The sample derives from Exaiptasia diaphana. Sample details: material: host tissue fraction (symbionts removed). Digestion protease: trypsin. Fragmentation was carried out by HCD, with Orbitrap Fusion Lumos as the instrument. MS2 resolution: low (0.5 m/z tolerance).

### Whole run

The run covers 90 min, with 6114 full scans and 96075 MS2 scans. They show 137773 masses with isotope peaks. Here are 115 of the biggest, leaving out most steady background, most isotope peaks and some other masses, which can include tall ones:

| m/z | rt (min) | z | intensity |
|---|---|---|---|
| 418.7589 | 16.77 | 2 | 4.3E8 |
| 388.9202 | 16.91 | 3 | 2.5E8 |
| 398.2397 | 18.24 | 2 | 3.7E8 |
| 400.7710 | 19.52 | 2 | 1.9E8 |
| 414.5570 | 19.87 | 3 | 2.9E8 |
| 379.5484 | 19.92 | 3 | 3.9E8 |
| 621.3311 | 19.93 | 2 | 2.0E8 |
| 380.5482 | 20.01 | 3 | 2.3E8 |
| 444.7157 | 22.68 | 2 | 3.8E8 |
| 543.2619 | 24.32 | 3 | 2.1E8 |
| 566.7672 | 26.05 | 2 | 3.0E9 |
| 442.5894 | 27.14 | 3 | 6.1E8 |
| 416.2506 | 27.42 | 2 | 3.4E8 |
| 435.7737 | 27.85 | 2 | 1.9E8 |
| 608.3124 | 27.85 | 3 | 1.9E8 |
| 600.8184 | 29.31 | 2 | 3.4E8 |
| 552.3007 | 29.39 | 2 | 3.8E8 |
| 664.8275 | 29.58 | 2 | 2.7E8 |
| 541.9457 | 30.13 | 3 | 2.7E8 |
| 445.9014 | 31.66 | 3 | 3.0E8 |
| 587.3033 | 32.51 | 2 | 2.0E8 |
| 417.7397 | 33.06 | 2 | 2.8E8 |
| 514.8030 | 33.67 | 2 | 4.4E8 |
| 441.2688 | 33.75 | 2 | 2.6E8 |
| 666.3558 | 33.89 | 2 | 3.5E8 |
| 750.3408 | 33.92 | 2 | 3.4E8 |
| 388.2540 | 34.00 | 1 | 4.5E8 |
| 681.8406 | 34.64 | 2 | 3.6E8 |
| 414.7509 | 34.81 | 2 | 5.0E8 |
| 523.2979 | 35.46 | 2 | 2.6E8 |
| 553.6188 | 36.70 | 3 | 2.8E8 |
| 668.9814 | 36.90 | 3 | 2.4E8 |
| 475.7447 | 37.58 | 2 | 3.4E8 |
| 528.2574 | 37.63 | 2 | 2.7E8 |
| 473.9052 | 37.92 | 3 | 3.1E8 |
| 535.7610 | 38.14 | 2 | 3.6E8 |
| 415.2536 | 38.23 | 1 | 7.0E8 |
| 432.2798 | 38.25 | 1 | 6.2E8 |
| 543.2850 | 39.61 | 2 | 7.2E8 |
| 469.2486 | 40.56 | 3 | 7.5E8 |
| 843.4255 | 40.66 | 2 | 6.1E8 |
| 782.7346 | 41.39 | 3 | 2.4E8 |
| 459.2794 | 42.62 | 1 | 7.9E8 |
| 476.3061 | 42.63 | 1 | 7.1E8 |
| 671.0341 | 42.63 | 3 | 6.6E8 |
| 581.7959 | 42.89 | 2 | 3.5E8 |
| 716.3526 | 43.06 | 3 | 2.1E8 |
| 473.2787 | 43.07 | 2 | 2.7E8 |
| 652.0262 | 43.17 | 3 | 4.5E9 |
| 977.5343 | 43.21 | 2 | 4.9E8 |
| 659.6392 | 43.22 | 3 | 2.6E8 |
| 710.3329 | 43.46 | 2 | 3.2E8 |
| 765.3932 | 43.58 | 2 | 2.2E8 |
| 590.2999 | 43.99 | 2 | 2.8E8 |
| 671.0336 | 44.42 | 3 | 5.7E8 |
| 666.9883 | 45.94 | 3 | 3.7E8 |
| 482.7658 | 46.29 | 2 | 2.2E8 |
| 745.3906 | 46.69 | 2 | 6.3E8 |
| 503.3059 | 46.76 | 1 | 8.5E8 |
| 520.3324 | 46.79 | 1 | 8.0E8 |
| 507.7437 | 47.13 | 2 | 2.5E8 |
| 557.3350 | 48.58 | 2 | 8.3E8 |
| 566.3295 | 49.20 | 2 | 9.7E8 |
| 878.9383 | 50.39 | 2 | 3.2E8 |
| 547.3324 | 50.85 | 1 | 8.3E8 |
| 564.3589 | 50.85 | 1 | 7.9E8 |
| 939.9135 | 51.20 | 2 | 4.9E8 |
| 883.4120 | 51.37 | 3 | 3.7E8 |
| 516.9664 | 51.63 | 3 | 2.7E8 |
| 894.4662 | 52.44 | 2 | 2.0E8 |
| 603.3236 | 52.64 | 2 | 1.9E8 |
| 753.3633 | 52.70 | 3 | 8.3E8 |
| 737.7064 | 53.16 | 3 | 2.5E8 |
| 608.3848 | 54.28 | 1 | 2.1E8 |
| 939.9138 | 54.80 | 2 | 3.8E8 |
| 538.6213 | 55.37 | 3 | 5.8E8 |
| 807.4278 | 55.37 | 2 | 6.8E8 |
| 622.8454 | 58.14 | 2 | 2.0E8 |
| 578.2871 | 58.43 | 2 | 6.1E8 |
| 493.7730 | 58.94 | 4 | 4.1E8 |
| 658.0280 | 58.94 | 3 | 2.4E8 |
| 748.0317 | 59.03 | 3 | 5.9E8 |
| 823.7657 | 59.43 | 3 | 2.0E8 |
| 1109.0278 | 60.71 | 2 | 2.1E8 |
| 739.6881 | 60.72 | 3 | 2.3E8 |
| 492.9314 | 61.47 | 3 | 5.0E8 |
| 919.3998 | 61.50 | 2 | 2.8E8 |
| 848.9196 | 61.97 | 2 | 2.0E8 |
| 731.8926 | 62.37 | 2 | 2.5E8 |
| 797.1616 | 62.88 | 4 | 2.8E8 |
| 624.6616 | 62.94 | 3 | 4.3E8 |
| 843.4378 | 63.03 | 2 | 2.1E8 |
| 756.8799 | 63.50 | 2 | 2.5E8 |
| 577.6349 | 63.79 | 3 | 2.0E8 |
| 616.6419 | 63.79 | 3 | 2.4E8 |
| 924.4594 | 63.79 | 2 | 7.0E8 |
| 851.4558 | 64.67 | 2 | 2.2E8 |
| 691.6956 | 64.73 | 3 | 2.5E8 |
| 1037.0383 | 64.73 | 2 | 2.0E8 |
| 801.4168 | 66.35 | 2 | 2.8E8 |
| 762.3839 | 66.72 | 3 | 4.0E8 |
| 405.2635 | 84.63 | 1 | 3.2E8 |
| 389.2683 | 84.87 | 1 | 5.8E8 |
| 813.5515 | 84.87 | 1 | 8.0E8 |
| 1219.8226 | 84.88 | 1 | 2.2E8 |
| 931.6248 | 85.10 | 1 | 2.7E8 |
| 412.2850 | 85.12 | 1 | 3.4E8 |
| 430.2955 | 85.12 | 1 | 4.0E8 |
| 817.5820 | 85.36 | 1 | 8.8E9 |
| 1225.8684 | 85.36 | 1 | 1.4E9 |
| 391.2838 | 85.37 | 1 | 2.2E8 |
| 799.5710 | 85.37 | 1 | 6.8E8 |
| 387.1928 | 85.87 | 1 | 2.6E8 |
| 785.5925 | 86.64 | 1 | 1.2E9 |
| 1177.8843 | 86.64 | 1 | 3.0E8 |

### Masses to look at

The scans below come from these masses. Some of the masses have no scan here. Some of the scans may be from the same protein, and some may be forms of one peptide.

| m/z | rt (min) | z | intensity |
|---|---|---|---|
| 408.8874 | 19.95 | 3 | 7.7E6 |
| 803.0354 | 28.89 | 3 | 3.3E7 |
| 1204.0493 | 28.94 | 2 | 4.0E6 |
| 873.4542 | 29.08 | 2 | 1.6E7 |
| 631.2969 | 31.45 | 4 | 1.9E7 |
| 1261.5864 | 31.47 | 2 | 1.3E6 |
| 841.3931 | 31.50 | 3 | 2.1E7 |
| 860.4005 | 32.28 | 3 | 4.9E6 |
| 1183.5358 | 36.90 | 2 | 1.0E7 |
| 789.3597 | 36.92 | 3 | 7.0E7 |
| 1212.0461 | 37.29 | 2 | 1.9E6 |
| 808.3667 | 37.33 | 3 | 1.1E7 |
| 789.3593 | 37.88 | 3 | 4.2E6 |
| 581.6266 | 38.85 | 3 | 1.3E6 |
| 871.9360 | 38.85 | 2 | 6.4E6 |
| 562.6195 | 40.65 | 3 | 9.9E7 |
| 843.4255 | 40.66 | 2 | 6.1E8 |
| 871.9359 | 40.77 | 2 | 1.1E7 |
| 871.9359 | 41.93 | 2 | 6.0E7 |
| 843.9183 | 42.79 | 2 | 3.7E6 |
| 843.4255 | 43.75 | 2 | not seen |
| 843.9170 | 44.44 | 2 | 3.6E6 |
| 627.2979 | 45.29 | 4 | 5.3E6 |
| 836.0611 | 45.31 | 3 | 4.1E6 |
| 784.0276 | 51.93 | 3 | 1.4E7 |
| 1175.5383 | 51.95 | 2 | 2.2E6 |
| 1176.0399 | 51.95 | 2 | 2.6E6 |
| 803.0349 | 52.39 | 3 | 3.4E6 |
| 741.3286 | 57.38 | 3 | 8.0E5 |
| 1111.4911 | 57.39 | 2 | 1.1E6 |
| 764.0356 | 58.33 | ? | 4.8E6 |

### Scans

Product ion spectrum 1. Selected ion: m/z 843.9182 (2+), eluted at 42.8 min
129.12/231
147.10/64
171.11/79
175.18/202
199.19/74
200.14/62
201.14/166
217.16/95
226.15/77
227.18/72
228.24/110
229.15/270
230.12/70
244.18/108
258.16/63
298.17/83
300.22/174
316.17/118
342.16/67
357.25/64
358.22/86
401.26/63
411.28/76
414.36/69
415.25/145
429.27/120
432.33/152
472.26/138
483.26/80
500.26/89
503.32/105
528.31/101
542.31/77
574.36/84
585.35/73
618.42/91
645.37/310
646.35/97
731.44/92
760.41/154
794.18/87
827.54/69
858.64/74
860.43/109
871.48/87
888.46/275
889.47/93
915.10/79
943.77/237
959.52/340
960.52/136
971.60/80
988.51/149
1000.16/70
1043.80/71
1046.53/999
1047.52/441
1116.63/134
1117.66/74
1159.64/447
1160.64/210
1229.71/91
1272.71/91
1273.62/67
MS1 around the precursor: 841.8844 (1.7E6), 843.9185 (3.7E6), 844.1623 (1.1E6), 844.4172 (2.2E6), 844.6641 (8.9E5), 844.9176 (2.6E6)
Peak annotations: 175.18 y1 | 201.14 a2 | 229.15 b2 | 300.22 b3 | 357.25 y3-H2O | 358.22 y3-NH3 | 415.25 b4 | 429.27 y4-NH3 | 500.26 a5 | 503.32 y5 | 528.31 b5 | 574.36 y6 | 645.37 y7 | 646.35 y7 13C | 760.41 y8 | 871.48 y9-NH3 | 888.46 y9 | 889.47 y9 13C | 959.52 y10 | 960.52 y10 13C | 1046.53 y11 | 1047.52 y11 13C | 1159.64 y12 | 1160.64 y12 13C | 1272.71 y13 | 1273.62 y13 13C
Proposed sequence: VQ[Deamidated]ADLLSAQDAAGAAER
Confidence: very strong
Source protein: Myosin heavy chain (A0A913XA98)

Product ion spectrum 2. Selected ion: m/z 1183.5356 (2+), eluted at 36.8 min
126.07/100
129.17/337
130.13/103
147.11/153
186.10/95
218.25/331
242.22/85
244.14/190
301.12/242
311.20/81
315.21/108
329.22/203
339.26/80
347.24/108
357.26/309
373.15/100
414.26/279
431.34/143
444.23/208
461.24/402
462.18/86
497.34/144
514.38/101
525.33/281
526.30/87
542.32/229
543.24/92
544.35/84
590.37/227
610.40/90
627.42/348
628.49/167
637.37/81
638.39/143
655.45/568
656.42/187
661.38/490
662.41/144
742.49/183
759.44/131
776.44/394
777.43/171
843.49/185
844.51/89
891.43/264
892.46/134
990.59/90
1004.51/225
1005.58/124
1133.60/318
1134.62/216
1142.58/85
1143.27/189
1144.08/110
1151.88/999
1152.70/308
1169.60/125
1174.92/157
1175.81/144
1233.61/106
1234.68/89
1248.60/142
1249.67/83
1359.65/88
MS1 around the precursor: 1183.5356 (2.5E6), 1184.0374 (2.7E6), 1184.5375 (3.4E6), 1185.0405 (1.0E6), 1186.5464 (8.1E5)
Peak annotations: 129.17 y1-H2O | 147.11 y1 | 218.25 y2 | 242.22 b2 | 329.22 a3 or y3-H2O | 339.26 b3-H2O | 347.24 y3 | 357.26 b3 | 414.26 b4 | 444.23 y4-NH3 | 461.24 y4 | 462.18 y4 13C | 514.38 a5 | 525.33 b5-NH3 | 526.30 b5-NH3 13C | 542.32 b5 | 543.24 b5 13C | 590.37 y5 | 627.42 a6 | 637.37 b6-H2O | 638.39 b6-NH3 | 655.45 b6 | 656.42 b6 13C | 661.38 y6 | 662.41 y6 13C | 742.49 b7 | 759.44 y7-NH3 | 776.44 y7 | 777.43 y7 13C | 843.49 b8 | 844.51 b8 13C | 891.43 y8 | 892.46 y8 13C | 990.59 b9 | 1004.51 y9 | 1005.58 y9 13C | 1133.60 y10 | 1134.62 y10 13C | 1233.61 b11 | 1234.68 b11 13C | 1248.60 y11 | 1249.67 y11 13C | 1359.65 y12-NH3
Proposed sequence: KLDGQISTM[Oxidation]QDELDDAENEAK
Confidence: very strong
Source protein: Myosin heavy chain (A0A913XA98)

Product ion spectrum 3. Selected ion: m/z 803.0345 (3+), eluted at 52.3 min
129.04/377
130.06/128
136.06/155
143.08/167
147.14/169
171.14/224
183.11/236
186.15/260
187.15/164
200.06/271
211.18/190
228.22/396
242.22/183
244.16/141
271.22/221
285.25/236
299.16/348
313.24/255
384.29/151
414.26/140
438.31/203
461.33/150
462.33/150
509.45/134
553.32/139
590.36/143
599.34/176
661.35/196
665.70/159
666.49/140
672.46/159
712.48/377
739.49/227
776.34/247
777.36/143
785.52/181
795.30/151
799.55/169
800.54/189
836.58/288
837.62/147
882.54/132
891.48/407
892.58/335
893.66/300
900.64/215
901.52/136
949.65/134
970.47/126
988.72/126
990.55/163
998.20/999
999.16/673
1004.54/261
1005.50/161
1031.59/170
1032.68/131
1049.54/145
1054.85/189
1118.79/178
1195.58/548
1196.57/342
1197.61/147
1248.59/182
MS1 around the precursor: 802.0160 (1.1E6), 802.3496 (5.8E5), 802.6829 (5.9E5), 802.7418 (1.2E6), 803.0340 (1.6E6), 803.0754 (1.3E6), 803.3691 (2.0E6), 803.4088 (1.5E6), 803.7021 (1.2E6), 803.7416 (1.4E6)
Compared with scan 2, this peptide measures about 41.03 Da heavier. Recurring here: scan 2's y1, y4, y5, y6, y7, y8, y9 and y11. Shifted by that mass: scan 2's b9 to 1031.59.
Peak annotations: 147.14 y1 | 186.15 b1 | 271.22 a2 | 299.16 b2 | 414.26 b3 | 461.33 y4 | 590.36 y5 | 599.34 b5 | 661.35 y6 | 712.48 b6 | 776.34 y7 | 777.36 y7 13C | 799.55 b7 | 882.54 b8-H2O | 891.48 y8 | 900.64 b16-H2O++ or b8 | 1004.54 y9 | 1005.50 y9 13C | 1031.59 b9 | 1032.68 b9 13C | 1248.59 y11
Proposed sequence: [Carbamidomethyl]-KLDGQISTMQDELDDAENEAK
Confidence: moderate
Source protein: Myosin heavy chain (A0A913XA98), if the peptide is right

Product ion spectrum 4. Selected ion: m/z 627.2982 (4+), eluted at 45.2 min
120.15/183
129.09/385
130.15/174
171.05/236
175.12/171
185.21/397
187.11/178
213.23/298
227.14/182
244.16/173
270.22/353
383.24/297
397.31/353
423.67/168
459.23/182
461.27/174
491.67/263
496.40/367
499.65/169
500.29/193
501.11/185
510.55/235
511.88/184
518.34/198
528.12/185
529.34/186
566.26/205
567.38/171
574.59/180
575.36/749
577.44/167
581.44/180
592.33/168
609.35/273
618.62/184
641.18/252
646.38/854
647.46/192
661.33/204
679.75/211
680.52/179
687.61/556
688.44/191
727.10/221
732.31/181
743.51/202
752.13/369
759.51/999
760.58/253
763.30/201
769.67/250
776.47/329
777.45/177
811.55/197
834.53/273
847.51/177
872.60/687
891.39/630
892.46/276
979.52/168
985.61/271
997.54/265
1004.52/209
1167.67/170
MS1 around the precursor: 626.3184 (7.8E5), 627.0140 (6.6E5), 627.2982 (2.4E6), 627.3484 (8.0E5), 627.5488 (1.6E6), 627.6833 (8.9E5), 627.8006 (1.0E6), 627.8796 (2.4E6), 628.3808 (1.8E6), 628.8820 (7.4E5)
Relative to scan 2, the neutral mass is about 140.11 Da heavier. Shared peaks include scan 2's y4, y6, y7, y8 and y9.
Peak annotations: 129.09 a1 or y1-H2O | 461.27 y4 | 500.29 b9++ | 661.33 y6 | 687.61 b12++ | 752.13 b13++ | 776.47 y7 | 777.45 y7 13C | 811.55 b7 | 891.39 y8 | 892.46 y8 13C | 997.54 y18++ | 1004.52 y9
Proposed sequence: RKLDGQISTMQDELDDAENEAK
Confidence: very strong
Source protein: Myosin heavy chain (A0A913XA98)

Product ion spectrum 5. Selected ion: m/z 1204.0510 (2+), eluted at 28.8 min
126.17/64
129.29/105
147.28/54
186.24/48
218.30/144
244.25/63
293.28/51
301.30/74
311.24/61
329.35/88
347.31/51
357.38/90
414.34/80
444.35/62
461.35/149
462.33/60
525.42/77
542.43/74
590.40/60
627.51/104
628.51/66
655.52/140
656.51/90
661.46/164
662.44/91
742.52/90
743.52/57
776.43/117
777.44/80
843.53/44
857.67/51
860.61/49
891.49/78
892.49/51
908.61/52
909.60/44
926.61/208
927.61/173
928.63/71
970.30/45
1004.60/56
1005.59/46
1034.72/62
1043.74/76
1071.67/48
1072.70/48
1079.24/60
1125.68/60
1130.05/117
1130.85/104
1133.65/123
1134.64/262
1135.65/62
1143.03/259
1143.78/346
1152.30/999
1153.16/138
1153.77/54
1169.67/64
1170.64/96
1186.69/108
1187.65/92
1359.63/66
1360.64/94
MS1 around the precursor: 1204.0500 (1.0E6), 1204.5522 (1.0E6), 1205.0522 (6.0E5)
Peak annotations: none made
Proposed sequence: unassigned

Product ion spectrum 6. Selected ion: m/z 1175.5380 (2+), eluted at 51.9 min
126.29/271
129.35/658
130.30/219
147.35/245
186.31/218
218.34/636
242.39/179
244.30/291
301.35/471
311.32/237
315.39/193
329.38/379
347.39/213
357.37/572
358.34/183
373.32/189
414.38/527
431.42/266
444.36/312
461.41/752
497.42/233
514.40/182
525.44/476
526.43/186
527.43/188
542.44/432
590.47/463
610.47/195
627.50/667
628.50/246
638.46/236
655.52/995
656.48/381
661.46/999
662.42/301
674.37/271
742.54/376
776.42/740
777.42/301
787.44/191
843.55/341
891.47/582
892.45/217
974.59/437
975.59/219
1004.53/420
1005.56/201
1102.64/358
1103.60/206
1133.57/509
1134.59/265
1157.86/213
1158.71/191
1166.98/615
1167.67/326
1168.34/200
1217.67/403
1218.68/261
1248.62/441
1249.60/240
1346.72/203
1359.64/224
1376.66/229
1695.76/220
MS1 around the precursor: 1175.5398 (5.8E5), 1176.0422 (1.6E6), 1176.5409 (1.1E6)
Compared with scan 2, this peptide measures about 16.00 Da lighter. Recurring here: that scan's y4, y5, y6, y7, y8, y9, y10 and y11. Shifted by that mass: scan 2's b9 to 974.59, b11 to 1217.67.
Peak annotations: 147.35 y1 | 218.34 y2 | 242.39 b2 | 329.38 a3 | 347.39 y3 | 357.37 b3 | 358.34 b3 13C | 414.38 b4 | 444.36 y4-NH3 | 461.41 y4 | 514.40 a5 | 525.44 b5-NH3 | 526.43 b5-NH3 13C | 542.44 b5 | 590.47 y5 | 627.50 a6 | 638.46 b6-NH3 | 655.52 b6 | 656.48 b6 13C | 661.46 y6 | 662.42 y6 13C | 742.54 b7 | 776.42 y7 | 777.42 y7 13C | 843.55 b8 | 891.47 y8 | 892.45 y8 13C | 974.59 b9 | 975.59 b9 13C | 1004.53 y9 | 1005.56 y9 13C | 1102.64 b10 | 1103.60 b10 13C | 1133.57 y10 | 1134.59 y10 13C | 1166.98 parent-H2O++ | 1217.67 b11 | 1218.68 b11 13C | 1248.62 y11 | 1249.60 y11 13C | 1346.72 b12 | 1359.64 y12-NH3 | 1376.66 y12 | 1695.76 y15
Proposed sequence: KLDGQISTMQDELDDAENEAK
Confidence: very strong
Source protein: Myosin heavy chain (A0A913XA98)

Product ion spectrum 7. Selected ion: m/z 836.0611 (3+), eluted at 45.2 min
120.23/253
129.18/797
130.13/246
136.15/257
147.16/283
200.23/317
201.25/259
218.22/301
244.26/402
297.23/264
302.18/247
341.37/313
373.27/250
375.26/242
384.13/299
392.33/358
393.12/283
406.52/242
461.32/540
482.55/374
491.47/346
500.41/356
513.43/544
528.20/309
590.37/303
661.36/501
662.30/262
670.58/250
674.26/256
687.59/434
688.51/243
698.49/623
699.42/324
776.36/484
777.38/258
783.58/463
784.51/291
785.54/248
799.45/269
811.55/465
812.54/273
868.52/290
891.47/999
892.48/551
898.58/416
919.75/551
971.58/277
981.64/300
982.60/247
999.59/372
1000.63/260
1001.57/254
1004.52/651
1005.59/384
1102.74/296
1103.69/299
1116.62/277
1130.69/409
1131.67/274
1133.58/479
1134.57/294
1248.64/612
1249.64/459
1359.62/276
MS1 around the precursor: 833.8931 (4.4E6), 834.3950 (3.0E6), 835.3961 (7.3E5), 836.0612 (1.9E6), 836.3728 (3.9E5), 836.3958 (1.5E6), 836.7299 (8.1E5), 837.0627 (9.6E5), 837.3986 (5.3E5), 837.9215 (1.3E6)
The same neutral mass as scan 4, in a different charge state and at about the same time. Shared peaks include that scan's b7, b9++, b12++, y4, y6, y7, y8 and y9.
Peak annotations: 129.18 a1 or y1-H2O | 147.16 y1 | 218.22 y2 | 406.52 b7++ | 461.32 y4 | 500.41 b9++ | 513.43 b4 | 590.37 y5 | 661.36 y6 | 662.30 y6 13C | 687.59 b12++ | 698.49 b6 | 699.42 b6 13C | 776.36 y7 | 777.38 y7 13C | 799.45 b14-H2O++ | 811.55 b7 | 812.54 b7 13C | 891.47 y8 | 892.48 y8 13C | 898.58 b8 | 981.64 b9-H2O | 999.59 b9 | 1000.63 b9 13C | 1004.52 y9 | 1005.59 y9 13C | 1102.74 y20-H2O++ or a10 | 1116.62 y10-NH3 | 1130.69 b10 | 1131.67 b10 13C | 1133.58 y10 | 1134.57 y10 13C | 1248.64 y11 | 1249.64 y11 13C | 1359.62 y12-NH3
Proposed sequence: RKLDGQISTMQDELDDAENEAK
Confidence: very strong
Source protein: Myosin heavy chain (A0A913XA98)

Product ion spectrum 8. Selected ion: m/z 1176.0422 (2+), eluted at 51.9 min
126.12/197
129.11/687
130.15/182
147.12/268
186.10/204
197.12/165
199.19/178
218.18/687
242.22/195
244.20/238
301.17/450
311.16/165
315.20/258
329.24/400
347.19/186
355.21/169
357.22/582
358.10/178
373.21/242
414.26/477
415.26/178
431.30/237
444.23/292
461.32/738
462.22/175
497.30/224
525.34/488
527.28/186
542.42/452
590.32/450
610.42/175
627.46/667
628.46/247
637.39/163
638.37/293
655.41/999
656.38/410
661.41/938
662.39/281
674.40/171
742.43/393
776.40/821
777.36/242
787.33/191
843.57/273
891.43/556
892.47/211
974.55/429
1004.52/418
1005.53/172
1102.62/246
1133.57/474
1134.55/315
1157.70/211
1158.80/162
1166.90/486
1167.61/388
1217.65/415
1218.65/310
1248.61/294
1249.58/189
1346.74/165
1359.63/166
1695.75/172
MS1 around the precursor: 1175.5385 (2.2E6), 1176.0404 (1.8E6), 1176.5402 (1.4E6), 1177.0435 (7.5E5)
Peak annotations: 129.11 y1-H2O | 147.12 y1 | 218.18 y2 | 242.22 b2 | 329.24 a3 | 347.19 y3 | 357.22 b3 | 358.10 b3 13C | 414.26 b4 | 415.26 b4 13C | 444.23 y4-NH3 | 461.32 y4 | 462.22 y4 13C | 525.34 b5-NH3 | 542.42 b5 | 590.32 y5 | 627.46 a6 | 637.39 b6-H2O | 638.37 b6-NH3 | 655.41 b6 | 656.38 b6 13C | 661.41 y6 | 662.39 y6 13C | 742.43 b7 | 776.40 y7 | 777.36 y7 13C | 843.57 b8 | 891.43 y8 | 892.47 y8 13C | 974.55 b9 | 1004.52 y9 | 1005.53 y9 13C | 1102.62 b10 | 1133.57 y10 | 1134.55 y10 13C | 1166.90 parent-H2O++ | 1217.65 b11 | 1218.65 b11 13C | 1248.61 y11 | 1249.58 y11 13C | 1346.74 b12 | 1359.63 y12-NH3 | 1695.75 y15
Proposed sequence: KLDGQISTMQDELDDAENEAK isolated at M+1
Confidence: very strong
Source protein: Myosin heavy chain (A0A913XA98)

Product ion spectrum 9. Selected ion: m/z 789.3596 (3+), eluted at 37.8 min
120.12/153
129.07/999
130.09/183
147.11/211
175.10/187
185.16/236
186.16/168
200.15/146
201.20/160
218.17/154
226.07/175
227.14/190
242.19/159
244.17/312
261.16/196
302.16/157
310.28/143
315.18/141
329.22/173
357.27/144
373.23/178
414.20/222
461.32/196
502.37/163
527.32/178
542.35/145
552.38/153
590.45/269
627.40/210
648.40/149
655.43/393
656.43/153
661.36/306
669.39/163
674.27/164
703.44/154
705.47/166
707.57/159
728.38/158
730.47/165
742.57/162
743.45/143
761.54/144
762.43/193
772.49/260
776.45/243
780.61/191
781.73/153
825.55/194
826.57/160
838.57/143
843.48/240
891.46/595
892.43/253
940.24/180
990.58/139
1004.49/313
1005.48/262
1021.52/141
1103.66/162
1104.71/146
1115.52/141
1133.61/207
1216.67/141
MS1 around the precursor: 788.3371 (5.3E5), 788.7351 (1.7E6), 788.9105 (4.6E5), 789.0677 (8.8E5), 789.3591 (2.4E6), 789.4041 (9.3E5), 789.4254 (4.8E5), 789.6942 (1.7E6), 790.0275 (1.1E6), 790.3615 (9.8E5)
The same neutral mass as scan 2, at another charge. The peaks in common include scan 2's y2, y4, y5, y6, y7, y8, y9 and y10.
Peak annotations: 129.07 y1-H2O | 147.11 y1 | 200.15 y2-H2O | 201.20 y2-NH3 | 218.17 y2 | 242.19 b2 | 329.22 a3 or y3-H2O | 357.27 b3 | 414.20 b4 | 461.32 y4 | 542.35 b5 | 590.45 y5 | 627.40 a6 | 655.43 b6 | 656.43 b6 13C | 661.36 y6 | 742.57 b7 | 762.43 y13++ | 776.45 y7 | 825.55 b8-H2O | 843.48 b8 | 891.46 y8 | 892.43 y8 13C | 990.58 b9 | 1004.49 y9 | 1133.61 y10
Proposed sequence: KLDGQISTM[Oxidation]QDELDDAENEAK
Confidence: very strong
Source protein: Myosin heavy chain (A0A913XA98)

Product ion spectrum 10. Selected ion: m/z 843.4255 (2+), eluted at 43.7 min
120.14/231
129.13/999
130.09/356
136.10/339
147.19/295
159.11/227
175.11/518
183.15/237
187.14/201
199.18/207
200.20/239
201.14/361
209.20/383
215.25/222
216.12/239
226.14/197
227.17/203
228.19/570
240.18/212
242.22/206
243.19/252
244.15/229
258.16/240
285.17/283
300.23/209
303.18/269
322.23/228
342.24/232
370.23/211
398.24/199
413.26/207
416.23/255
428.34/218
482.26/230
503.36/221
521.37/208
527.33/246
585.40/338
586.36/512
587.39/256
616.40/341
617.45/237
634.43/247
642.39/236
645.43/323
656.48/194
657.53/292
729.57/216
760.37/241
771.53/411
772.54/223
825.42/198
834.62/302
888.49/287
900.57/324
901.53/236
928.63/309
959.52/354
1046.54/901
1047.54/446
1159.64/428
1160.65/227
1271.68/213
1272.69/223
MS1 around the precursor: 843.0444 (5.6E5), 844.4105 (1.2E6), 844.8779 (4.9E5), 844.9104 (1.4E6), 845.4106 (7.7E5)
Relative to scan 1, this peptide measures about 0.99 Da lighter. Recurring here: that scan's y5, y7, y8, y9, y10, y11, y12 and y13.
Peak annotations: 175.11 y1 | 200.20 a2 | 228.19 b2 | 428.34 y4-H2O | 503.36 y5 | 527.33 b5 | 645.43 y7 | 760.37 y8 | 834.62 parent-H2O++ | 888.49 y9 | 959.52 y10 | 1046.54 y11 | 1047.54 y11 13C | 1159.64 y12 | 1160.65 y12 13C | 1272.69 y13
Proposed sequence: VQADLLSAQDAAGAAER
Confidence: very strong
Source protein: Myosin heavy chain (A0A913XA98)

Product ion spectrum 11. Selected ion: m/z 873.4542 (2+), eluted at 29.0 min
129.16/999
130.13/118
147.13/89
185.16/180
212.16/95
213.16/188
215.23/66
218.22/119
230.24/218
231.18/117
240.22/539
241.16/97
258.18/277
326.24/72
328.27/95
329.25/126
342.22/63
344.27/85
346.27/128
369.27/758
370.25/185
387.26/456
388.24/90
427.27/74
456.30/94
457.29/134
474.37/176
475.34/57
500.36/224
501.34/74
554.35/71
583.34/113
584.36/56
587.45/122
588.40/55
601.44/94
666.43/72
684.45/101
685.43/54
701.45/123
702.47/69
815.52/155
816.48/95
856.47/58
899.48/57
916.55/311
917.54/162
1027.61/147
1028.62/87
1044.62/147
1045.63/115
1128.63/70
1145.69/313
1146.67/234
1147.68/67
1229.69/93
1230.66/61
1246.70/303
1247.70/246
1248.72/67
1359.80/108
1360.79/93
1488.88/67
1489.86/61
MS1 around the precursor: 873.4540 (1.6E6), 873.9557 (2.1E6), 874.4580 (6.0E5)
Peak annotations: 129.16 a1 | 147.13 y1 | 218.22 y2 | 230.24 a2 | 240.22 b2-H2O | 258.18 b2 | 328.27 y3-H2O | 329.25 y3-NH3 | 346.27 y3 | 369.27 b3-H2O | 370.25 b3-H2O 13C | 387.26 b3 | 388.24 b3 13C | 456.30 y4-H2O | 457.29 y4-NH3 | 474.37 y4 | 475.34 y4 13C | 500.36 b4 | 501.34 b4 13C | 583.34 b5-H2O | 587.45 y5 | 588.40 y5 13C | 601.44 b5 | 684.45 b6-H2O or y6-NH3 | 701.45 y6 | 702.47 b6 | 815.52 y7 | 816.48 y7 13C | 899.48 y8-NH3 | 916.55 y8 | 917.54 y8 13C | 1027.61 b9-H2O or y9-NH3 | 1044.62 y9 | 1045.63 b9 | 1128.63 y10-NH3 | 1145.69 y10 | 1146.67 y10 13C | 1229.69 y11-NH3 | 1230.66 y11-NH3 13C | 1246.70 y11 | 1247.70 y11 13C | 1359.80 y12 | 1360.79 y12 13C | 1488.88 y13 | 1489.86 y13 13C
Proposed sequence: [Carbamidomethyl]-VTELTTQTNNLQQAK
Confidence: moderate
Source protein: Myosin heavy chain (A0A913XA98), if the peptide is right

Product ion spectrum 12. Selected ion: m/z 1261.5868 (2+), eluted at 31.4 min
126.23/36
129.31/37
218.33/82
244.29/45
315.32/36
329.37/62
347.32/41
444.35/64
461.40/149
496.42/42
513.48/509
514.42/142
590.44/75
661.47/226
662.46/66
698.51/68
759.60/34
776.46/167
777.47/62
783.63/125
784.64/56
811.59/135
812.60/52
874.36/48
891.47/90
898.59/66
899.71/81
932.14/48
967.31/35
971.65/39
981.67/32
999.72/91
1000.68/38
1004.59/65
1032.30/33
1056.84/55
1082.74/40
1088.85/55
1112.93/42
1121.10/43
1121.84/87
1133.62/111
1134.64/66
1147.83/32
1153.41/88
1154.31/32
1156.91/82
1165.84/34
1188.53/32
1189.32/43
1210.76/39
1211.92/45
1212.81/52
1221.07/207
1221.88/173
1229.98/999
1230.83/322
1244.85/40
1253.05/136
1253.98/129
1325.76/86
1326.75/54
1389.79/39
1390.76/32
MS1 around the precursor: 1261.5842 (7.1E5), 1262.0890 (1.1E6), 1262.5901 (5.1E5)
Compared with scan 4, the neutral mass is about 16.00 Da heavier. Recurring here: scan 4's b7, y4, y6, y7, y8 and y9.
Peak annotations: 218.33 y2 | 329.37 y3-H2O | 347.32 y3 | 444.35 y4-NH3 | 461.40 y4 | 496.42 b4-NH3 | 513.48 b4 | 514.42 b4 13C | 590.44 y5 | 661.47 y6 | 662.46 y6 13C | 698.51 b6 | 776.46 y7 | 777.47 y7 13C | 783.63 a7 | 811.59 b7 | 812.60 b7 13C | 891.47 y8 | 898.59 b8 | 971.65 a9 | 981.67 b9-H2O | 999.72 b9 | 1000.68 b9 13C | 1004.59 y9 | 1133.62 y10 | 1134.64 y10 13C | 1153.41 b20++ | 1253.05 parent-H2O++ | 1389.79 b12 | 1390.76 b12 13C
Proposed sequence: RKLDGQISTM[Oxidation]QDELDDAENEAK
Confidence: very strong
Source protein: Myosin heavy chain (A0A913XA98)

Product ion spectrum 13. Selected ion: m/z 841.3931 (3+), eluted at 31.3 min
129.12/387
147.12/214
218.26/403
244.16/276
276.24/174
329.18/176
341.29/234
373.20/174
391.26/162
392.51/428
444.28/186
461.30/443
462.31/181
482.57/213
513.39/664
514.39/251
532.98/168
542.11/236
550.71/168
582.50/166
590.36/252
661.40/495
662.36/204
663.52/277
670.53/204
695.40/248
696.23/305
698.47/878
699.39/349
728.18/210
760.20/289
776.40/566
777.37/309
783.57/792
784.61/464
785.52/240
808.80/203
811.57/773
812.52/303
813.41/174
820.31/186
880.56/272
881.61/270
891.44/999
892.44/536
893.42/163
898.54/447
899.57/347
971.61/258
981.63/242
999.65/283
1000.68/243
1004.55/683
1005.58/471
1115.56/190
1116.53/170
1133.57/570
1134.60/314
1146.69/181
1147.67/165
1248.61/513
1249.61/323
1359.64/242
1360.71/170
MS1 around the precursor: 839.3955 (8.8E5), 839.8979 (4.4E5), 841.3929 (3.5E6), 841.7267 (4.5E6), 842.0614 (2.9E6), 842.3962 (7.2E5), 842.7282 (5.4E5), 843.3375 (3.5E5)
Same neutral mass as scan 12, at another charge and at about the same time. Shared peaks include that scan's y2, y4, y5, y6, y7, y8, y9 and y10.
Peak annotations: 129.12 a1 or y1-H2O | 147.12 y1 | 218.26 y2 | 329.18 y3-H2O | 444.28 y4-NH3 | 461.30 y4 | 462.31 y4 13C | 513.39 b4 | 514.39 b4 13C | 590.36 y5 | 661.40 y6 | 662.36 y6 13C | 695.40 b12++ | 698.47 b6 | 699.39 b6 13C | 760.20 b13++ | 776.40 y7 | 777.37 y7 13C | 811.57 b7 | 812.52 b7 13C | 880.56 b8-H2O | 891.44 y8 | 892.44 y8 13C | 898.54 b8 | 971.61 a9 | 981.63 b9-H2O | 999.65 b9 | 1004.55 y9 | 1115.56 y10-H2O | 1133.57 y10 | 1134.60 y10 13C | 1146.69 b10 | 1147.67 b10 13C | 1248.61 y11 | 1249.61 y11 13C | 1359.64 y12-NH3 | 1360.71 y12-NH3 13C
Proposed sequence: RKLDGQISTM[Oxidation]QDELDDAENEAK
Confidence: very strong
Source protein: Myosin heavy chain (A0A913XA98)

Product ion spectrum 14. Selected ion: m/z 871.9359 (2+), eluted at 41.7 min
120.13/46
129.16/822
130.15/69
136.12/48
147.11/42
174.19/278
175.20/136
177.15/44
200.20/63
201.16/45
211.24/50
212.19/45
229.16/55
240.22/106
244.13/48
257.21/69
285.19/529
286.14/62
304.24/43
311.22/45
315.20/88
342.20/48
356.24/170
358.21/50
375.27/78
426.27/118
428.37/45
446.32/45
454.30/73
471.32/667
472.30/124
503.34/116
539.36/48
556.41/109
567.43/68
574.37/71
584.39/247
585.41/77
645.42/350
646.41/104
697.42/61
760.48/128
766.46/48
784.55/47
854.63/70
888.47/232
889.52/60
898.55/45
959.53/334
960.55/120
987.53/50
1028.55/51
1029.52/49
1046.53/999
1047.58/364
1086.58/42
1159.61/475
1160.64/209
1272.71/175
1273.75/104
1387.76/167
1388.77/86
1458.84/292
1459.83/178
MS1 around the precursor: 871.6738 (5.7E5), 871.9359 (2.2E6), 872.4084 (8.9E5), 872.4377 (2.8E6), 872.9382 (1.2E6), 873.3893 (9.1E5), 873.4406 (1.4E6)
Relative to scan 10, this peptide measures about 57.02 Da heavier. The peaks in common include that scan's y5, y7, y8, y9, y10, y11, y12 and y13. Shifted by that mass: scan 10's b2 to 285.19, b5 to 584.39.
Peak annotations: 129.16 a1 | 175.20 y1 | 257.21 a2 | 285.19 b2 | 304.24 y2 | 356.24 b3 | 358.21 y3-NH3 | 375.27 y3 | 428.37 y4-H2O | 446.32 y4 | 454.30 b4-NH3 | 471.32 b4 | 472.30 b4 13C | 503.34 y5 | 556.41 a5 | 567.43 b5-NH3 | 574.37 y6 | 584.39 b5 | 585.41 b5 13C | 645.42 y7 | 646.41 y7 13C | 697.42 b6 | 760.48 y8 | 766.46 b7-H2O | 784.55 b7 | 888.47 y9 | 889.52 y9 13C | 959.53 y10 | 960.55 y10 13C | 1028.55 y11-H2O | 1046.53 y11 | 1047.58 y11 13C | 1159.61 y12 | 1160.64 y12 13C | 1272.71 y13 | 1273.75 y13 13C | 1387.76 y14 | 1388.77 y14 13C | 1458.84 y15 | 1459.83 y15 13C
Proposed sequence: [Carbamidomethyl]-VQADLLSAQDAAGAAER
Confidence: moderate
Source protein: Myosin heavy chain (A0A913XA98), if the peptide is right

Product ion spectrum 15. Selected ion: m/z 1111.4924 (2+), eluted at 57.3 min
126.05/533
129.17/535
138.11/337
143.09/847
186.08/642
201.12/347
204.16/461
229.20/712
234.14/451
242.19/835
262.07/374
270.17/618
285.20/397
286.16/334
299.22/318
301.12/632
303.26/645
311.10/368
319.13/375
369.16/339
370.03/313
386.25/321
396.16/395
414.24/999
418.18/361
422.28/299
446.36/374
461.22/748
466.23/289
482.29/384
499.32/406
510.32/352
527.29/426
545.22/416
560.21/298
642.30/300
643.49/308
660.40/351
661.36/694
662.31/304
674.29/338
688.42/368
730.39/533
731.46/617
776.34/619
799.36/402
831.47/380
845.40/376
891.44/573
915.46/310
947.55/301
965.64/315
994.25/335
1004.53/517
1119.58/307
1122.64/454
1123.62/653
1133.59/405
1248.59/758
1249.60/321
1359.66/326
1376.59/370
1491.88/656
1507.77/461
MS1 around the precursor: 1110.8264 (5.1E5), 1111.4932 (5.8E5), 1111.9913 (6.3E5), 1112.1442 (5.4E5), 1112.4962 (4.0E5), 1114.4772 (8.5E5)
Relative to scan 6, the neutral mass is about 128.09 Da lighter. Shared peaks include that scan's y4, y6, y7, y8, y9, y10, y11 and y12. Moved by the same mass: that scan's b3 to 229.20 (b2 here), b5 to 414.24 (b4 here), b6 to 527.29 (b5 here).
Peak annotations: 129.17 y1-H2O | 201.12 a2 | 229.20 b2 | 414.24 b4 | 461.22 y4 | 510.32 b5-NH3 | 527.29 b5 | 661.36 y6 | 662.31 y6 13C | 776.34 y7 | 891.44 y8 | 1004.53 y9 | 1133.59 y10 | 1248.59 y11 | 1249.60 y11 13C | 1376.59 y12 | 1507.77 y13
Proposed sequence: LDGQISTMQDELDDAENEAK
Confidence: very strong
Source protein: Myosin heavy chain (A0A913XA98)

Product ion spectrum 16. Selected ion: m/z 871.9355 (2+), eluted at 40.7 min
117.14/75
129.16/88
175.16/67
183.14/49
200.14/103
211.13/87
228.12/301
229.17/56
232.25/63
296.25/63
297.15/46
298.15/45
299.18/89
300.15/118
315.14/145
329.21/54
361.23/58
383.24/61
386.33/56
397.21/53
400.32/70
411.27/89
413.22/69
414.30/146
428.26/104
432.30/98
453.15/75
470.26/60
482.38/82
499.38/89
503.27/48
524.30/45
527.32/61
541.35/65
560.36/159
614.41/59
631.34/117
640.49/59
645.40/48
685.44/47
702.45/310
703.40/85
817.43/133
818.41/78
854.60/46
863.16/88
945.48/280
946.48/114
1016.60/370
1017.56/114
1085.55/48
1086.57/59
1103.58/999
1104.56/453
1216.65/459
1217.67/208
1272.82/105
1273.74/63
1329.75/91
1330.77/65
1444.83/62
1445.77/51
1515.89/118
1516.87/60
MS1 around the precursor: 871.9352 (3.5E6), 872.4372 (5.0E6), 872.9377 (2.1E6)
Against scan 10, the neutral mass is about 57.02 Da heavier. The peaks in common include that scan's b2, b5 and y1. Shifted by that mass: that scan's y5 to 560.36, y7 to 702.45, y8 to 817.43, y9 to 945.48, y10 to 1016.60.
Peak annotations: 175.16 y1 | 200.14 a2 | 211.13 b2-NH3 | 228.12 b2 | 299.18 b3 | 361.23 y2 | 386.33 a4 | 397.21 b4-NH3 | 414.30 b4 | 432.30 y3 | 499.38 a5 | 503.27 y4 | 527.32 b5 | 560.36 y5 | 614.41 y6-NH3 | 631.34 y6 | 640.49 b6 | 685.44 y7-NH3 | 702.45 y7 | 703.40 y7 13C | 817.43 y8 | 818.41 y8 13C | 863.16 parent-H2O++ | 945.48 y9 | 946.48 y9 13C | 1016.60 y10 | 1017.56 y10 13C | 1085.55 y11-H2O | 1086.57 y11-NH3 | 1103.58 y11 | 1104.56 y11 13C | 1216.65 y12 | 1217.67 y12 13C | 1329.75 y13 | 1330.77 y13 13C | 1444.83 y14 | 1445.77 y14 13C | 1515.89 y15 | 1516.87 y15 13C
Proposed sequence: VQADLLSAQDAAGAAE[Carbamidomethyl]R
Confidence: moderate
Source protein: Myosin heavy chain (A0A913XA98), if the peptide is right

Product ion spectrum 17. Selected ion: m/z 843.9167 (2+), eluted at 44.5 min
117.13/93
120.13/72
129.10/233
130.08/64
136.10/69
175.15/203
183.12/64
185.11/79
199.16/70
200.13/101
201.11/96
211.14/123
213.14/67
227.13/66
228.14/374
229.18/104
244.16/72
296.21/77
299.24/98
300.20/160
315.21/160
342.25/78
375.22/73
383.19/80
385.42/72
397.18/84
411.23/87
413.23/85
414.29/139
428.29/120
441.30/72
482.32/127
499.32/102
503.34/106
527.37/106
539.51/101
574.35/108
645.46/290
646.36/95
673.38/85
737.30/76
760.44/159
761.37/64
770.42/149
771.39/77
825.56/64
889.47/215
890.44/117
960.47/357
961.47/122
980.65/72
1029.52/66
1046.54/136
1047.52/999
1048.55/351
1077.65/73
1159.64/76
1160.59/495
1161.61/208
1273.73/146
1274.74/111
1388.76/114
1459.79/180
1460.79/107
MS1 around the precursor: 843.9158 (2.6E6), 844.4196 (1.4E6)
The same precursor as scan 1, but 2 min later. A modification may sit on another residue here, which would move the fragments between the two sites. Shared peaks include scan 1's y1, y5, y6, y7 and y8.
Peak annotations: 175.15 y1 | 200.13 a2 | 211.14 b2-NH3 | 228.14 b2 | 299.24 b3 | 375.22 y3 | 397.18 b4-NH3 | 414.29 b4 | 428.29 y4-H2O | 499.32 a5 | 503.34 y5 | 527.37 b5 | 574.35 y6 | 645.46 y7 | 646.36 y7 13C | 760.44 y8 | 761.37 y8 13C | 889.47 y9 | 890.44 y9 13C | 960.47 y10 | 961.47 y10 13C | 1029.52 y11-H2O | 1047.52 y11 | 1048.55 y11 13C | 1160.59 y12 | 1161.61 y12 13C | 1273.73 y13 | 1274.74 y13 13C | 1388.76 y14 | 1459.79 y15 | 1460.79 y15 13C
Proposed sequence: VQADLLSAQ[Deamidated]DAAGAAER
Confidence: very strong
Source protein: Myosin heavy chain (A0A913XA98)

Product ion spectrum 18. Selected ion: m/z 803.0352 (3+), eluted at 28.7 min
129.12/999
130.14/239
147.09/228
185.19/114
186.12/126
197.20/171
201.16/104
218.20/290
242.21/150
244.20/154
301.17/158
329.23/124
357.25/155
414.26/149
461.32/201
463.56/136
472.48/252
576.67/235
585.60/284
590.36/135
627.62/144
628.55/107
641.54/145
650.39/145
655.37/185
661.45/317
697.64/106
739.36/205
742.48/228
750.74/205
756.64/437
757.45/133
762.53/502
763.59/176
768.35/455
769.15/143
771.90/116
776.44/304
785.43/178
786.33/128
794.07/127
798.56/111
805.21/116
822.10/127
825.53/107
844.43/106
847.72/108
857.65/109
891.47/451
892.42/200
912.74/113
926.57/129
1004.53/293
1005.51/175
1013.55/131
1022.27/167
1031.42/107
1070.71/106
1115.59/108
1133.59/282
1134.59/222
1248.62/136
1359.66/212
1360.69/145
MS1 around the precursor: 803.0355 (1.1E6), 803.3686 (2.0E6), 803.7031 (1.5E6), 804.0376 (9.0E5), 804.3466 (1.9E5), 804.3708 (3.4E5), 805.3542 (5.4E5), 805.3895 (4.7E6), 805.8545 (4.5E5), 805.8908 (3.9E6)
Peak annotations: none made
Proposed sequence: no reliable match

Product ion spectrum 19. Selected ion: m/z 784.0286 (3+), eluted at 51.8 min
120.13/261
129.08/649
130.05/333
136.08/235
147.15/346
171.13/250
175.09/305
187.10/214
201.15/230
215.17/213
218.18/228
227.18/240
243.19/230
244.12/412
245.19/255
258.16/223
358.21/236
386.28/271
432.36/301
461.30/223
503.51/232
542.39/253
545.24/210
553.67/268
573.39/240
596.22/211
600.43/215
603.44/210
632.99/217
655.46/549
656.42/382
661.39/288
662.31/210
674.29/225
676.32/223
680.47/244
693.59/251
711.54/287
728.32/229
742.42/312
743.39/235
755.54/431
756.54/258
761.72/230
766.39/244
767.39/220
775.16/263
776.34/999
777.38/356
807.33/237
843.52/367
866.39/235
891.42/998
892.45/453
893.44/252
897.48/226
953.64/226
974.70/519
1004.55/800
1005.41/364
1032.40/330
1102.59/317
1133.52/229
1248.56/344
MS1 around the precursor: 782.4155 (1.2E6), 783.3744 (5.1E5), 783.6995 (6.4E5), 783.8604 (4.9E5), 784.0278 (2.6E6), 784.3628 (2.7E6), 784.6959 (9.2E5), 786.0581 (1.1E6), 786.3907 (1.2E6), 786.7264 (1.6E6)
Same neutral mass as scan 6, at another charge and at about the same time. Recurring here: scan 6's y2, y4, y6, y7, y8, y9, y10 and y11.
Peak annotations: 129.08 y1-H2O | 147.15 y1 | 201.15 y2-NH3 | 218.18 y2 | 386.28 a4 | 461.30 y4 | 542.39 b5 | 573.39 y5-NH3 | 600.43 b11-H2O++ | 655.46 b6 | 661.39 y6 | 674.29 b12++ | 742.42 b7 | 776.34 y7 | 777.38 y7 13C | 843.52 b8 | 891.42 y8 | 892.45 y8 13C | 1004.55 y9 | 1005.41 y9 13C | 1102.59 b10 or b20++ | 1133.52 y10 | 1248.56 y11
Proposed sequence: KLDGQISTMQDELDDAENEAK
Confidence: very strong
Source protein: Myosin heavy chain (A0A913XA98)

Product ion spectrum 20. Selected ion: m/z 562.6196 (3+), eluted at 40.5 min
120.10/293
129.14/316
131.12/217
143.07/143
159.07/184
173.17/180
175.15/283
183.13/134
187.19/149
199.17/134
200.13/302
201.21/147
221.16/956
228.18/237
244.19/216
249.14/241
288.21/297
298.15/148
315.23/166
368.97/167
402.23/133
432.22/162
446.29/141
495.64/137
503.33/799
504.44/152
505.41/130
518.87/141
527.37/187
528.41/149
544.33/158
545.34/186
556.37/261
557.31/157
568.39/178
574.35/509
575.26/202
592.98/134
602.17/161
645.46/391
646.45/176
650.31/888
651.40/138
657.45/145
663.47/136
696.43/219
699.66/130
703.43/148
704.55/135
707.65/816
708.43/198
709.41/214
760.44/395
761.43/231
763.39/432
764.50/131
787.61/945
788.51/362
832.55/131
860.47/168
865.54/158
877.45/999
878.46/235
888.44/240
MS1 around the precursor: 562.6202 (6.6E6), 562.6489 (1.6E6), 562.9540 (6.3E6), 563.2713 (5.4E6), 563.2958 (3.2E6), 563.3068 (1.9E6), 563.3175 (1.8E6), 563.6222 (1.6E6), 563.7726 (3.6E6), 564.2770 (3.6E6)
Same neutral mass as scan 10, in a different charge state, but 3 min earlier. The peaks in common include that scan's b2, b5, y1, y5, y7, y8 and y9.
Peak annotations: 175.15 y1 | 200.13 a2 | 228.18 b2 | 446.29 y4 | 503.33 y5 | 504.44 y5 13C | 527.37 b5 | 556.37 y6-H2O | 574.35 y6 | 575.26 y6 13C | 645.46 y7 | 646.45 y7 13C | 709.41 b7-H2O | 760.44 y8 | 761.43 y8 13C | 888.44 y9
Proposed sequence: VQADLLSAQDAAGAAER
Confidence: very strong
Source protein: Myosin heavy chain (A0A913XA98)

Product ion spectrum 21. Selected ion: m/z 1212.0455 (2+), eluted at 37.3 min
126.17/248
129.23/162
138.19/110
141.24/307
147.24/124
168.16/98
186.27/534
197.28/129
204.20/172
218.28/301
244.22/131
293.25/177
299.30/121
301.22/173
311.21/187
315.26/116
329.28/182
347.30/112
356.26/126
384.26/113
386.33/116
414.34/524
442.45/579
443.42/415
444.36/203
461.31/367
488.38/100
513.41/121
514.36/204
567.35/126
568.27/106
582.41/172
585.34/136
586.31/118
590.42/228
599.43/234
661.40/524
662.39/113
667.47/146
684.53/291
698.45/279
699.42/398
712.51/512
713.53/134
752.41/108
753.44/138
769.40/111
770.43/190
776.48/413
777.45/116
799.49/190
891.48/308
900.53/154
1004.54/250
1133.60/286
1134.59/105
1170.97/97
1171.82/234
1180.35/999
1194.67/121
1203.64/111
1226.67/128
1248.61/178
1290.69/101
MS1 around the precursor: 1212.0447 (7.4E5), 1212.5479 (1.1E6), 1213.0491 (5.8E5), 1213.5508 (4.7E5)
Against scan 9, this peptide measures about 57.02 Da heavier. The peaks in common include scan 9's y2, y4, y5, y6, y7, y8, y9 and y10. Shifted by that mass: scan 9's b2 to 299.30, b3 to 414.34, b5 to 599.43, b6 to 712.51, b7 to 799.49.
Peak annotations: 129.23 y1-H2O | 147.24 y1 | 186.27 b1 | 218.28 y2 | 299.30 b2 | 329.28 y3-H2O | 347.30 y3 | 386.33 a3 | 414.34 b3 | 461.31 y4 | 567.35 y10++ | 582.41 b5-NH3 | 590.42 y5 | 599.43 b5 | 661.40 y6 | 662.39 y6 13C | 684.53 a6 | 712.51 b6 | 713.53 b6 13C | 776.48 y7 | 777.45 y7 13C | 799.49 b7 | 891.48 y8 | 900.53 b8 | 1004.54 y9 | 1133.60 y10 | 1134.59 y10 13C | 1248.61 y11 | 1290.69 b11
Proposed sequence: [Carbamidomethyl]-KLDGQISTM[Oxidation]QDELDDAENEAK
Confidence: strong
Source protein: Myosin heavy chain (A0A913XA98)

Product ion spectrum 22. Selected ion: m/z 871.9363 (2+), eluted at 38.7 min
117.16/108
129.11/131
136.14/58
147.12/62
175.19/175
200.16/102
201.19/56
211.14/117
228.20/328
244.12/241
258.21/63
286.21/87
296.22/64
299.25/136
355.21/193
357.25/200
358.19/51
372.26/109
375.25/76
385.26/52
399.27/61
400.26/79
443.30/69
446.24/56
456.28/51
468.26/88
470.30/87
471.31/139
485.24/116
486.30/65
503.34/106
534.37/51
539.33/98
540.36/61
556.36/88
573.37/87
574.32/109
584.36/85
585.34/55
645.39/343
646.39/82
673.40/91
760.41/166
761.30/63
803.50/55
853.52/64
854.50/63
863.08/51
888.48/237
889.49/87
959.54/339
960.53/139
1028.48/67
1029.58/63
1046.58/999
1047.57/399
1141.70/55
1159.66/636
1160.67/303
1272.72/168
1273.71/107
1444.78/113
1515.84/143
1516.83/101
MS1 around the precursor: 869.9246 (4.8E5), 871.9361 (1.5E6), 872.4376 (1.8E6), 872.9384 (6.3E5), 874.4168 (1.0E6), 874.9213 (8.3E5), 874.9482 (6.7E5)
Relative to scan 20, this peptide measures about 57.02 Da heavier. The peaks in common include that scan's b2, y1, y4, y5, y6, y7, y8 and y9. Shifted by that mass: that scan's b5 to 584.36.
Peak annotations: 175.19 y1 | 200.16 a2 | 211.14 b2-NH3 | 228.20 b2 | 286.21 y2-H2O | 299.25 b3 | 357.25 y3-H2O | 375.25 y3 | 443.30 a4 | 446.24 y4 | 471.31 b4 | 485.24 y5-H2O | 503.34 y5 | 556.36 a5 or y6-H2O | 574.32 y6 | 584.36 b5 | 645.39 y7 | 646.39 y7 13C | 760.41 y8 | 761.30 y8 13C | 863.08 parent-H2O++ | 888.48 y9 | 889.49 y9 13C | 959.54 y10 | 960.53 y10 13C | 1028.48 y11-H2O | 1046.58 y11 | 1047.57 y11 13C | 1159.66 y12 | 1160.67 y12 13C | 1272.72 y13 | 1273.71 y13 13C | 1444.78 y14 | 1515.84 y15 | 1516.83 y15 13C
Proposed sequence: VQAD[Carbamidomethyl]LLSAQDAAGAAER
Confidence: strong
Source protein: Myosin heavy chain (A0A913XA98)

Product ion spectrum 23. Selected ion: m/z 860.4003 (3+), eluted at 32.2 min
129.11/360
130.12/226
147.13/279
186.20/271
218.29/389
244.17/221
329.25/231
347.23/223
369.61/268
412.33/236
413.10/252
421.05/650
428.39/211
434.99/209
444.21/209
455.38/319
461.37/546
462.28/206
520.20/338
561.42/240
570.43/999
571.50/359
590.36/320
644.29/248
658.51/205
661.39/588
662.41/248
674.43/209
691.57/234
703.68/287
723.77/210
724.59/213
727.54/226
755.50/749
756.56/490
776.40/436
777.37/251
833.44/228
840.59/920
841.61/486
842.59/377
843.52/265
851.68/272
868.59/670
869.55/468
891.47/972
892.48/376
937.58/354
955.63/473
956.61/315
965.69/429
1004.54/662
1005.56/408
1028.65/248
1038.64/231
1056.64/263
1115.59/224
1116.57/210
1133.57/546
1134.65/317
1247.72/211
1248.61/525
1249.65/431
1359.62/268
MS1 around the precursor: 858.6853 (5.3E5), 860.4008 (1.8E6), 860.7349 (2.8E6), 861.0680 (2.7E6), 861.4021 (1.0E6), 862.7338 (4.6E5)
Compared with scan 12, this peptide measures about 57.02 Da heavier. Shared peaks include that scan's y3, y4, y5, y6, y7, y8, y9 and y10. Shifted by that mass: that scan's b4 to 570.43, b6 to 755.50, b7 to 868.59, b8 to 955.63, b9 to 1056.64.
Peak annotations: 129.11 y1-H2O | 147.13 y1 | 186.20 a1 | 218.29 y2 | 329.25 y3-H2O | 347.23 y3 | 434.99 b7++ | 444.21 y4-NH3 | 455.38 b3 | 461.37 y4 | 462.28 y4 13C | 570.43 b4 | 571.50 b4 13C | 590.36 y5 | 644.29 y6-NH3 | 661.39 y6 | 662.41 y6 13C | 723.77 b12++ | 727.54 a6 | 755.50 b6 | 776.40 y7 | 777.37 y7 13C | 868.59 b7 | 869.55 b7 13C | 891.47 y8 | 892.48 y8 13C | 937.58 b8-H2O | 955.63 b8 | 956.61 b8 13C | 1004.54 y9 | 1028.65 a9 | 1038.64 b9-H2O | 1056.64 b9 | 1115.59 y10-H2O | 1133.57 y10 | 1134.65 y10 13C | 1248.61 y11 | 1249.65 y11 13C | 1359.62 y12-NH3
Proposed sequence: [Carbamidomethyl]-RKLDGQISTM[Oxidation]QDELDDAENEAK
Confidence: moderate
Source protein: Myosin heavy chain (A0A913XA98), if the peptide is right

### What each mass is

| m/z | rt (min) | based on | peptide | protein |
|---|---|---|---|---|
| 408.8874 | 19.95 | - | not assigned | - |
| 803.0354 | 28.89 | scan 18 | not assigned | - |
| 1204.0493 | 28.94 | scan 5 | not assigned | - |
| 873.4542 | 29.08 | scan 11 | [Carbamidomethyl]-VTELTTQTNNLQQAK (uncertain) | Myosin heavy chain (A0A913XA98), if the peptide is right |
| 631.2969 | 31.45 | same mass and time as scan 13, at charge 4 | RKLDGQISTM[Oxidation]QDELDDAENEAK | Myosin heavy chain (A0A913XA98) |
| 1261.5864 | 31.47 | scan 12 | RKLDGQISTM[Oxidation]QDELDDAENEAK | Myosin heavy chain (A0A913XA98) |
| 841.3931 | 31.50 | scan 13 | RKLDGQISTM[Oxidation]QDELDDAENEAK | Myosin heavy chain (A0A913XA98) |
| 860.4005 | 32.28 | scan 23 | [Carbamidomethyl]-RKLDGQISTM[Oxidation]QDELDDAENEAK (uncertain) | Myosin heavy chain (A0A913XA98), if the peptide is right |
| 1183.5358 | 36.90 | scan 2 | KLDGQISTM[Oxidation]QDELDDAENEAK | Myosin heavy chain (A0A913XA98) |
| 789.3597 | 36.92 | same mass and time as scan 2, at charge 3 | KLDGQISTM[Oxidation]QDELDDAENEAK | Myosin heavy chain (A0A913XA98) |
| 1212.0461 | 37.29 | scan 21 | [Carbamidomethyl]-KLDGQISTM[Oxidation]QDELDDAENEAK | Myosin heavy chain (A0A913XA98) |
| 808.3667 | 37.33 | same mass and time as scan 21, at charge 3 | [Carbamidomethyl]-KLDGQISTM[Oxidation]QDELDDAENEAK | Myosin heavy chain (A0A913XA98) |
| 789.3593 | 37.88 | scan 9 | KLDGQISTM[Oxidation]QDELDDAENEAK | Myosin heavy chain (A0A913XA98) |
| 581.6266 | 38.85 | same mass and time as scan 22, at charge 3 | VQAD[Carbamidomethyl]LLSAQDAAGAAER | Myosin heavy chain (A0A913XA98) |
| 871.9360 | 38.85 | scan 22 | VQAD[Carbamidomethyl]LLSAQDAAGAAER | Myosin heavy chain (A0A913XA98) |
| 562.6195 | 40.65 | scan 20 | VQADLLSAQDAAGAAER | Myosin heavy chain (A0A913XA98) |
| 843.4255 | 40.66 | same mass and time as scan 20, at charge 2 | VQADLLSAQDAAGAAER | Myosin heavy chain (A0A913XA98) |
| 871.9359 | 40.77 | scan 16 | VQADLLSAQDAAGAAE[Carbamidomethyl]R (uncertain) | Myosin heavy chain (A0A913XA98), if the peptide is right |
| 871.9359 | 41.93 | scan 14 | [Carbamidomethyl]-VQADLLSAQDAAGAAER (uncertain) | Myosin heavy chain (A0A913XA98), if the peptide is right |
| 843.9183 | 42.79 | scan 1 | VQ[Deamidated]ADLLSAQDAAGAAER | Myosin heavy chain (A0A913XA98) |
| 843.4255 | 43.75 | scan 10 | VQADLLSAQDAAGAAER | Myosin heavy chain (A0A913XA98) |
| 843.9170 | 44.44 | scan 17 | VQADLLSAQ[Deamidated]DAAGAAER | Myosin heavy chain (A0A913XA98) |
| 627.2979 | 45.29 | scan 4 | RKLDGQISTMQDELDDAENEAK | Myosin heavy chain (A0A913XA98) |
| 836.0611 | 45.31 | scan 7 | RKLDGQISTMQDELDDAENEAK | Myosin heavy chain (A0A913XA98) |
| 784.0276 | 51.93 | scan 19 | KLDGQISTMQDELDDAENEAK | Myosin heavy chain (A0A913XA98) |
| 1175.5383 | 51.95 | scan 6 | KLDGQISTMQDELDDAENEAK | Myosin heavy chain (A0A913XA98) |
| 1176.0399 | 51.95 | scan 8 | KLDGQISTMQDELDDAENEAK isolated at M+1 | Myosin heavy chain (A0A913XA98) |
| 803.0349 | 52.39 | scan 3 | [Carbamidomethyl]-KLDGQISTMQDELDDAENEAK (uncertain) | Myosin heavy chain (A0A913XA98), if the peptide is right |
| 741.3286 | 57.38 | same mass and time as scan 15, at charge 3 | LDGQISTMQDELDDAENEAK | Myosin heavy chain (A0A913XA98) |
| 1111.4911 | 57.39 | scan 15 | LDGQISTMQDELDDAENEAK | Myosin heavy chain (A0A913XA98) |
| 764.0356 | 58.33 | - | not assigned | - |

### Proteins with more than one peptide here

- Scans 1, 2, 4, 6, 7, 8, 9, 10, 12, 13, 15, 17, 19, 20, 21 and 22: 4 peptides of Myosin heavy chain (A0A913XA98). These scans cover residues 1714-1735 and 1751-1767 of its 1944 residues. Scans 3, 11, 14, 16 and 23 may belong here too.